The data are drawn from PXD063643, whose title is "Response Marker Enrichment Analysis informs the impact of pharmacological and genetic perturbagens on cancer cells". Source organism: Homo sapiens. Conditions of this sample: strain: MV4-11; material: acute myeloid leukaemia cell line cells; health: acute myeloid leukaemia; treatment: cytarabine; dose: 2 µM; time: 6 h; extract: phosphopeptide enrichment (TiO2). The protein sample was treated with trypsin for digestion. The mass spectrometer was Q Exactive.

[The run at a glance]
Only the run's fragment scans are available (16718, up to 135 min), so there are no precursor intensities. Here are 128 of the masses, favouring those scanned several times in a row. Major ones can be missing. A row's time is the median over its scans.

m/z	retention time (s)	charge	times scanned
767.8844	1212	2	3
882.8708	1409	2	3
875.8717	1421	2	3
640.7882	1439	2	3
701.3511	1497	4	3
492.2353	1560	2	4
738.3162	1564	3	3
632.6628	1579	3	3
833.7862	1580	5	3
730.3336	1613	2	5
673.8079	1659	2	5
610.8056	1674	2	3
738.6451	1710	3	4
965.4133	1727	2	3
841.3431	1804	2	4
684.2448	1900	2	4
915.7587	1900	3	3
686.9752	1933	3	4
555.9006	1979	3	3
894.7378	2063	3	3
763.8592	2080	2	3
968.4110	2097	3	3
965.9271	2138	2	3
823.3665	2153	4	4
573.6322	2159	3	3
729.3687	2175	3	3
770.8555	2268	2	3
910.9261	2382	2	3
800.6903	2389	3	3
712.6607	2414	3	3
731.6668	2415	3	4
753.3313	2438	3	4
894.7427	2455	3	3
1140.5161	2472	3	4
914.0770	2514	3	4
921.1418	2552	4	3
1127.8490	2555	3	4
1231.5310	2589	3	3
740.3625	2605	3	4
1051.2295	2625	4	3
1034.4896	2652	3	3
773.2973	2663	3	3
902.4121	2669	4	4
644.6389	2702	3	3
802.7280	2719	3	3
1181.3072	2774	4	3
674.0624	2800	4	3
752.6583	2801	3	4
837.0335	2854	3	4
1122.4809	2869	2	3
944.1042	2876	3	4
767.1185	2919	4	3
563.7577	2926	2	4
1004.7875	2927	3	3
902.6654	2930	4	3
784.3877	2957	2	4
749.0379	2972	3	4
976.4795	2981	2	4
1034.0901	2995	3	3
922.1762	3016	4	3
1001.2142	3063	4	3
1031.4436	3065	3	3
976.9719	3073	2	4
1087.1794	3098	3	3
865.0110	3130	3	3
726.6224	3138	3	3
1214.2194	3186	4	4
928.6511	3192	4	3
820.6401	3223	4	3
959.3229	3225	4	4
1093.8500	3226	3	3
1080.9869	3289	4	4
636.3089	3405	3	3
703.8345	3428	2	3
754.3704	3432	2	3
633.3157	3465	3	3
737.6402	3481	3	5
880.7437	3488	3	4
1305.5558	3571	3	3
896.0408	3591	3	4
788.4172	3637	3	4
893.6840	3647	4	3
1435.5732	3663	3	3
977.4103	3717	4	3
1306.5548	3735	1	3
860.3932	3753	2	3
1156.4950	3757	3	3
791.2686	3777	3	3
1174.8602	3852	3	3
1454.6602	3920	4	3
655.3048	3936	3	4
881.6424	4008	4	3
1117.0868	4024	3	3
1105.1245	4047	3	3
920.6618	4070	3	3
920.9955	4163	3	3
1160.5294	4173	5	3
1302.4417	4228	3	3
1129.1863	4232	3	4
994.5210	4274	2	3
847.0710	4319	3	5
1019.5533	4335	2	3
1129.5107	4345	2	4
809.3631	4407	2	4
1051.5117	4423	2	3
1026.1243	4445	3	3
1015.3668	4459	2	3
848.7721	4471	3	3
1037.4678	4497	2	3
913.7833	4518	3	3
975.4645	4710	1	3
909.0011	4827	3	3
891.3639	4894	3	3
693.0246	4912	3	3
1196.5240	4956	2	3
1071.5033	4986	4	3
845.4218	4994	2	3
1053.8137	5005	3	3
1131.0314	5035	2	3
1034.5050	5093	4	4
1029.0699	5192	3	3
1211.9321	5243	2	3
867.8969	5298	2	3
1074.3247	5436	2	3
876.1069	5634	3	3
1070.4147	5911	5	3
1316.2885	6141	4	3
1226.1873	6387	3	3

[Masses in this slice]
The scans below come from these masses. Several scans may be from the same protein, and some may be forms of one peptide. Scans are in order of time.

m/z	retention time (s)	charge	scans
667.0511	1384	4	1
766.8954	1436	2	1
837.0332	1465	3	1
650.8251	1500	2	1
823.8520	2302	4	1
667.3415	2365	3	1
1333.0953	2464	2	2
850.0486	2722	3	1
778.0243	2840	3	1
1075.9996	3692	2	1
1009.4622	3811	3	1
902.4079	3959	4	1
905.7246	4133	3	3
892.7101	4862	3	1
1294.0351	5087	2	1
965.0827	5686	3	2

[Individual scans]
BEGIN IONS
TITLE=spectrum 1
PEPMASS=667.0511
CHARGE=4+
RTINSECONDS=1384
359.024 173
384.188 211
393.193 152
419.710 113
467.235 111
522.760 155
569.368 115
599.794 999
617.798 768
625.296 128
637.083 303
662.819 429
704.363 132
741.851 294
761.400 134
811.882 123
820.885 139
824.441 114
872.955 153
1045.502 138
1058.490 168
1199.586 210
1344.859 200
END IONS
Candidate sequences:
  (ac)-AASAAAASAAAASAASGS(ph)PGPGEGSAGGEKR (55%)
  anything else (45%)
Annotation:
ion	m/z
y7	704.36
y8 +G	761.40
y11 2+ +PGE	522.76
y13 2+ +PG	599.79
y15-H3PO4 2+	662.82
y17-H3PO4 2+	741.85
y19-H3PO4 2+	820.89
b8-H2O	625.30

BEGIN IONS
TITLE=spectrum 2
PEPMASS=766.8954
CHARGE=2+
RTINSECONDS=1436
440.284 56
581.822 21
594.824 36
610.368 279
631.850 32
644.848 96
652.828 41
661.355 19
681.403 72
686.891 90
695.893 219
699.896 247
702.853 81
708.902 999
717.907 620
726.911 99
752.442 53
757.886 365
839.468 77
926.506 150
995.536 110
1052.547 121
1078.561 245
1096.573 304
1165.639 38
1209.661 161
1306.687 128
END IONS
Candidate sequences:
  KPLTS(ph)SSAAPQRPI (95%)
Annotation:
ion	m/z
y5	610.37
y6 +A	681.40
y7 +A	752.44
y8 +S	839.47
y9 +S	926.51
y13 2+	702.85
b4	440.28
b12 2+	652.83
y10-H3PO4	995.54
y11-H3PO4	1096.57
y12-H3PO4	1209.66
y13-H3PO4	1306.69
parent-H3PO4 2+	717.91
parent-H2O 2+	757.89

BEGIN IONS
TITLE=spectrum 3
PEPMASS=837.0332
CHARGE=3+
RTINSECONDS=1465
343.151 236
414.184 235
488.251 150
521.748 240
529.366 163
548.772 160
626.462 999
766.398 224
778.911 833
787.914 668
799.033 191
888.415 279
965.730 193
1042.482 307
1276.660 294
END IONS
Candidate sequences:
  (ac)-AASAAAASAAAASAASGS(ph)PGPGEGSAGGEK (30%)
  (ac)-AASAAAAS(ph)AAAASAASGSPGPGEGSAGGEK (10%)
  (ac)-AASAAAASAAAASAAS(ph)GSPGPGEGSAGGEK (10%)
  (ac)-AASAAAASAAAAS(ph)AASGSPGPGEGSAGGEK (5%)
  anything else (45%)
Positional isomers that this scan does not fully resolve.
Annotation (first sequence):
ion	m/z
y10	888.42
y12 +PG	1042.48
y12 2+	521.75

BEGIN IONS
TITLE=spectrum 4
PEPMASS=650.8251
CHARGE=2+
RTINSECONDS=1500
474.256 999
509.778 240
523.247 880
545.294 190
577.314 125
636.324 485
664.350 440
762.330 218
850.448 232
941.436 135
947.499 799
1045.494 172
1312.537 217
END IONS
Candidate sequences:
  AKS(ph)RLITSGC(cam)K (60%)
  AKSRLIT(ph)SGC(cam)K (15%)
  AKSRLITS(ph)GC(cam)K (15%)
Positional isomers that this scan does not fully resolve.
Annotation (first sequence):
ion	m/z
b4	523.25
b5 +L	636.32
b7 +IT	850.45

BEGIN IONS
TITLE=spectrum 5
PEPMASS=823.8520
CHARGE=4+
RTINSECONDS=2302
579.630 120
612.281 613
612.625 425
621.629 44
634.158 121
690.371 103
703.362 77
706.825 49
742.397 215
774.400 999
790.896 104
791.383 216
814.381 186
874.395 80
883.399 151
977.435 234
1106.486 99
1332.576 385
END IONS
Candidate sequences:
  KSSFNVS(ph)DVARPEAAGS(ph)PPEEGGC(cam)TEGTPAK (15%)
  KS(ph)SFNVSDVARPEAAGS(ph)PPEEGGC(cam)TEGTPAK (15%)
  KSS(ph)FNVSDVARPEAAGS(ph)PPEEGGC(cam)TEGTPAK (15%)
  anything else (55%)
Positional isomers that this scan does not fully resolve.
Annotation (first sequence):
ion	m/z
y7	703.36
y10 +GGC(cam)	977.44
y11 +E	1106.49
y13 +PE	1332.58
b17-H3PO4 2+	883.40

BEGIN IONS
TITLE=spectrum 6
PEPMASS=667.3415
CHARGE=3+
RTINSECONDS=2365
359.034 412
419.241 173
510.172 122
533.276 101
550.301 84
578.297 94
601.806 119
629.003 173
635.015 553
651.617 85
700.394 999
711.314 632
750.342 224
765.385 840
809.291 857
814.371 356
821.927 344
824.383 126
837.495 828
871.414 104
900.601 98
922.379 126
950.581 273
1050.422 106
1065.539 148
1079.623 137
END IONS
Candidate sequences:
  RAS(ph)DGGANIQLHAQQLLK (99%)
Annotation:
ion	m/z
y7	837.50
y8 +L	950.58
b4	510.17
b8	809.29
b9 +I	922.38
b14 2+	750.34
b15 2+ +Q	814.37
b8-H3PO4	711.31
b11-H3PO4	1065.54
b11-H3PO4 2+	533.28
b12-H3PO4 2+	601.81
b15-H3PO4 2+	765.39
b16-H3PO4 2+	821.93

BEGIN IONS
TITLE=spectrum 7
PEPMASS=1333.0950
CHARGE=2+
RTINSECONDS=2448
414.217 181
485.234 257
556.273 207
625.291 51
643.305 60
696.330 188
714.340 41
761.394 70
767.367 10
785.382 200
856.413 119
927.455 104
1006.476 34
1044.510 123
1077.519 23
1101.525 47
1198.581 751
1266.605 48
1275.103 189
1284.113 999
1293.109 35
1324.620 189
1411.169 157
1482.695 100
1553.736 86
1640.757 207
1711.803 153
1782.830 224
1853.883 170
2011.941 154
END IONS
Candidate sequences:
  (ac)-AASAAAASAAAASAASGS(ph)PGPGEGSAGGEKR (85%)
  (ac)-AASAAAASAAAASAAS(ph)GSPGPGEGSAGGEKR (10%)
Positional isomers that this scan does not fully resolve.
Annotation (first sequence):
ion	m/z
y8	761.39
y11 +PGE	1044.51
y12 +G	1101.53
y13 +P	1198.58
b6	485.23
b7 +A	556.27
b8 +S	643.31
b9 +A	714.34
b10 +A	785.38
b11 +A	856.41
b12 +A	927.46
y15-H3PO4	1324.62
y17-H3PO4	1482.70
y18-H3PO4	1553.74
y19-H3PO4	1640.76
y20-H3PO4	1711.80
y21-H3PO4	1782.83
y22-H3PO4	1853.88
y24-H3PO4	2011.94
y24-H3PO4 2+	1006.48
y26-H3PO4 2+	1077.52
b8-H2O	625.29
b9-H2O	696.33
b10-H2O	767.37
parent-H3PO4 2+	1284.11

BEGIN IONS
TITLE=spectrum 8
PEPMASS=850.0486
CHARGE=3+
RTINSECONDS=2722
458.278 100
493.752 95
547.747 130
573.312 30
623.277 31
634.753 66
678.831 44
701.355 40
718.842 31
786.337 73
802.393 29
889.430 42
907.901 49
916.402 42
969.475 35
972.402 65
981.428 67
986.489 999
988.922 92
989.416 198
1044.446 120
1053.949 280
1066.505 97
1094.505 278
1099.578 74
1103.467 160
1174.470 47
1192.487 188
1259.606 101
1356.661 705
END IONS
Candidate sequences:
  S(ph)PDSC(cam)RPQALPC(cam)LPSTQDVPSR (75%)
  SPDS(ph)C(cam)RPQALPC(cam)LPSTQDVPSR (10%)
Positional isomers that this scan does not fully resolve.
Annotation (first sequence):
ion	m/z
y4	458.28
y6 +QD	701.36
y7 +T	802.39
y8 +S	889.43
y9 +P	986.49
y9 2+	493.75
y10 +L	1099.58
y11 +C(cam)	1259.61
y12 +P	1356.66
y12 2+	678.83
b10	1192.49
y9-NH3	969.48
b9-H3PO4	981.43
b10-H3PO4	1094.51
b10-H2O	1174.47
b10-H3PO4 2+	547.75

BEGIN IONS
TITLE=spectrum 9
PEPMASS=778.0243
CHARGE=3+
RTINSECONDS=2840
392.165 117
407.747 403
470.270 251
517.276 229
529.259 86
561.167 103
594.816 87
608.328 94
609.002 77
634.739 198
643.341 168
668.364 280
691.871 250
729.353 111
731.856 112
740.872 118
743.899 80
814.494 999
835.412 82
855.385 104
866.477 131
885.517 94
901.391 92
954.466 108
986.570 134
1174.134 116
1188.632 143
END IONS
Candidate sequences:
  GSLAEAVGS(ph)PPPAAT(ph)PTPTPPTR (85%)
  anything else (15%)
Annotation:
ion	m/z
y4	470.27
y6 +PT	668.36
y8 +PT	866.48
y14 2+	740.87
b6	529.26
y12-H3PO4	1188.63
y12-H3PO4 2+	594.82
y13-H3PO4 2+	643.34
y14-H3PO4 2+	691.87
y14-H2O 2+	731.86

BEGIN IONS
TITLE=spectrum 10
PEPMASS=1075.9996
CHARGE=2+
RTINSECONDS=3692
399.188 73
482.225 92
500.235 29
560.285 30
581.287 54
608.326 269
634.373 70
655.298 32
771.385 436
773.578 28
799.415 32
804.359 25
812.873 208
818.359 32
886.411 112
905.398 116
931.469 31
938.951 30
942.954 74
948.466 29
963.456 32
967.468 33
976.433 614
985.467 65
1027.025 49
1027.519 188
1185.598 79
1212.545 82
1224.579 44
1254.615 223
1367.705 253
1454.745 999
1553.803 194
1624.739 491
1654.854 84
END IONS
Candidate sequences:
  PTEATVSLS(ph)SLVDYPHQAR (85%)
  anything else (15%)
Annotation:
ion	m/z
y5	608.33
y6 +Y	771.39
y7 +D	886.41
y8 +V	985.47
y10 +SL	1185.60
b4	399.19
b5 +T	500.24
b8 +VSL	799.42
y8-H2O	967.47
y11-H3PO4	1254.62
y12-H3PO4	1367.71
y13-H3PO4	1454.75
y14-H3PO4	1553.80
y15-H3PO4	1654.85
b5-H2O	482.23
b6-H2O	581.29
parent-H3PO4 2+	1027.03

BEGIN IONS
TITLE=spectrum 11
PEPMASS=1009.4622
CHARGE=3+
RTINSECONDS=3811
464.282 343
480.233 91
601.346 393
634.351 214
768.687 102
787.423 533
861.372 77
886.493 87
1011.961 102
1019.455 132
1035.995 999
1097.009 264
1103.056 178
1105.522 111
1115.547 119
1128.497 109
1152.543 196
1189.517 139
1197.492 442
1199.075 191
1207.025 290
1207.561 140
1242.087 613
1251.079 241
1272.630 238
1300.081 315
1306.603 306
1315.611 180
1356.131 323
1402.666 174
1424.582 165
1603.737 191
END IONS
Candidate sequences:
  SLVESVSSS(ph)PNKESNEEEQVWHFLGK (30%)
  SLVES(ph)VSSSPNKESNEEEQVWHFLGK (20%)
  S(ph)LVESVSSSPNKESNEEEQVWHFLGK (20%)
  SLVESVS(ph)SSPNKESNEEEQVWHFLGK (10%)
  anything else (20%)
Positional isomers that this scan does not fully resolve.
Annotation (first sequence):
ion	m/z
y4	464.28
y5 +H	601.35
y6 +W	787.42
y7 +V	886.49
y10 +EEQ	1272.63
y17 2+	1036.00
b23-H3PO4 2+	1306.60

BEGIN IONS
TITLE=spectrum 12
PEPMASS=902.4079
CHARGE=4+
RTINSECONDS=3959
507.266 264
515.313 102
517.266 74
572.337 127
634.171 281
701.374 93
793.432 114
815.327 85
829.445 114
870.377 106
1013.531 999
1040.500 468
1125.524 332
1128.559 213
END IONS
Candidate sequences:
  EVDPSTGELQS(ph)LQMPESEGPSSLDPSQEGPTGLK (15%)
  EVDPSTGELQSLQMPESEGPSS(ph)LDPSQEGPTGLK (15%)
  EVDPSTGELQSLQMPES(ph)EGPSSLDPSQEGPTGLK (10%)
  EVDPSTGELQSLQMPESEGPS(ph)SLDPSQEGPTGLK (10%)
  anything else (50%)
Positional isomers that this scan does not fully resolve.
Annotation (first sequence):
ion	m/z
y5	515.31
y6 +G	572.34
y7 +E	701.37
y8 +Q	829.45
y10 +PS	1013.53
y10 2+	507.27
y11 +D	1128.56
b8	815.33
b11-H3PO4	1125.52

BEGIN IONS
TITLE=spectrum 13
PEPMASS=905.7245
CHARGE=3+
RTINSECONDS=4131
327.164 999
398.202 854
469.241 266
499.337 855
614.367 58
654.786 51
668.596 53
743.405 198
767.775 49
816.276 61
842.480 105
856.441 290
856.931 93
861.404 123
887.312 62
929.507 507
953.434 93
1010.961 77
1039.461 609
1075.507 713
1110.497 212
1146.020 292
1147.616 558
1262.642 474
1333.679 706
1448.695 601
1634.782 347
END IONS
Candidate sequences:
  (ac)-AAAAAAAGDS(ph)DSWDADAFSVEDPVRK (95%)
  (ac)-AAAAAAAGDSDS(ph)WDADAFSVEDPVRK (5%)
Positional isomers that this scan does not fully resolve.
Annotation (first sequence):
ion	m/z
y4	499.34
y5 +D	614.37
y6 +E	743.41
y7 +V	842.48
y8 +S	929.51
y10 +AF	1147.62
y11 +D	1262.64
y12 +A	1333.68
y13 +D	1448.70
y14 +W	1634.78
y15 2+ +S	861.40
b4	327.16
b5 +A	398.20
b6 +A	469.24
y17-H3PO4 2+	953.43
y18-H3PO4 2+	1010.96
y19-H3PO4 2+	1039.46
y21-H3PO4 2+	1110.50
y22-H3PO4 2+	1146.02

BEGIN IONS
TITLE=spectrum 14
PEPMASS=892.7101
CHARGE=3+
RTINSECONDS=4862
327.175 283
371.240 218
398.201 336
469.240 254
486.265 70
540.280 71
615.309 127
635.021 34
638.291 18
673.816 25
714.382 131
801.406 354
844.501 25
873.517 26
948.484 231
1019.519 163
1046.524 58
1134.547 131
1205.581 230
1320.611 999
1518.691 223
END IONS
Candidate sequences:
  MAAAAAAAGDS(ph)DSWDADAFSVEDPVR (65%)
  MAAAAAAAGDSDS(ph)WDADAFSVEDPVR (20%)
Positional isomers that this scan does not fully resolve.
Annotation (first sequence):
ion	m/z
y3 +PVR	371.24
y4 +D	486.27
y5 +E	615.31
y6 +V	714.38
y7 +S	801.41
y8 +F	948.48
y9 +A	1019.52
y10 +D	1134.55
y11 +A	1205.58
y12 +D	1320.61
y4-NH3	469.24

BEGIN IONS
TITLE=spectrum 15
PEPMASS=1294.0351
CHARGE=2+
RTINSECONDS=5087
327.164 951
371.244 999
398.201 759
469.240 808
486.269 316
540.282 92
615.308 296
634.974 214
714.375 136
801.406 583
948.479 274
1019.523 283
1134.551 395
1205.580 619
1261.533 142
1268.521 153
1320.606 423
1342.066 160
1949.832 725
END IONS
Relative to scan 13, the neutral mass is about 128.10 Da lighter. The peaks in common include that scan's b4, b5 and b6. Moved by the same mass: that scan's y4 to 371.24 (y3 here), y5 to 486.27 (y4 here), y6 to 615.31 (y5 here), y7 to 714.38 (y6 here), y8 to 801.41 (y7 here).
Candidate sequences:
  (ac)-AAAAAAAGDS(ph)DSWDADAFSVEDPVR (60%)
  (ac)-AAAAAAAGDSDS(ph)WDADAFSVEDPVR (35%)
Positional isomers that this scan does not fully resolve.
Annotation (first sequence):
ion	m/z
y3 +PVR	371.24
y4 +D	486.27
y5 +E	615.31
y6 +V	714.38
y7 +S	801.41
y8 +F	948.48
y9 +A	1019.52
y10 +D	1134.55
y11 +A	1205.58
y12 +D	1320.61
b4	327.16
b5 +A	398.20
b6 +A	469.24
b7 +A	540.28
y18-H3PO4	1949.83

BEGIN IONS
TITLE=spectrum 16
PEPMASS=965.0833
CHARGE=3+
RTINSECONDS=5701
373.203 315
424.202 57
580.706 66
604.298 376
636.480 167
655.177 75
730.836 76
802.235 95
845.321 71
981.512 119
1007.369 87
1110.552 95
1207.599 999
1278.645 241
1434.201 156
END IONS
Candidate sequences: unidentified

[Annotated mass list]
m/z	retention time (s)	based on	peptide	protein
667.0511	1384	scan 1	(ac)-AASAAAASAAAASAASGS(ph)PGPGEGSAGGEKR (uncertain)	TRIM28, if the peptide is right
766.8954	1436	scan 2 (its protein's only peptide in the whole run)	KPLTS(ph)SSAAPQRPI	MAPRE1 (rests on one peptide)
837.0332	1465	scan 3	(ac)-AASAAAASAAAASAASGS(ph)PGPGEGSAGGEK (only a guess)	TRIM28, if the peptide is right
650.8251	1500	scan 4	AKS(ph)RLITSGC(cam)K (site uncertain)	TACC1
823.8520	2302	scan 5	KSSFNVS(ph)DVARPEAAGS(ph)PPEEGGC(cam)TEGTPAK (only a guess)	ARHGAP45, if the peptide is right
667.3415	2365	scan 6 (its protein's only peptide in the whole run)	RAS(ph)DGGANIQLHAQQLLK	SIK3 (rests on one peptide)
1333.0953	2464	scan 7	(ac)-AASAAAASAAAASAASGS(ph)PGPGEGSAGGEKR (site uncertain)	TRIM28
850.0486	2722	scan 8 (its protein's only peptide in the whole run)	S(ph)PDSC(cam)RPQALPC(cam)LPSTQDVPSR (site uncertain)	INVS (rests on one peptide)
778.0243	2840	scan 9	GSLAEAVGS(ph)PPPAAT(ph)PTPTPPTR	EPN1
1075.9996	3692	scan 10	PTEATVSLS(ph)SLVDYPHQAR	ARHGAP45
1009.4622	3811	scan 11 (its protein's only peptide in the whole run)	SLVESVSSS(ph)PNKESNEEEQVWHFLGK (only a guess)	PPA2, if the peptide is right (rests on one peptide)
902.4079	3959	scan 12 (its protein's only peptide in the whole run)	EVDPSTGELQS(ph)LQMPESEGPSSLDPSQEGPTGLK (only a guess)	SQSTM1, if the peptide is right (rests on one peptide)
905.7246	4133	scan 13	(ac)-AAAAAAAGDS(ph)DSWDADAFSVEDPVRK (site uncertain)	EIF3J
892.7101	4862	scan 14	MAAAAAAAGDS(ph)DSWDADAFSVEDPVR (site uncertain)	EIF3J
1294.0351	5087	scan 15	(ac)-AAAAAAAGDS(ph)DSWDADAFSVEDPVR (site uncertain)	EIF3J
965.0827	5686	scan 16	unknown	-

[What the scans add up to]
- Scans 13, 14 and 15: 3 peptides of Eukaryotic translation initiation factor 3 subunit J (EIF3J, O75822). These scans cover residues 1-27 of its 258 residues.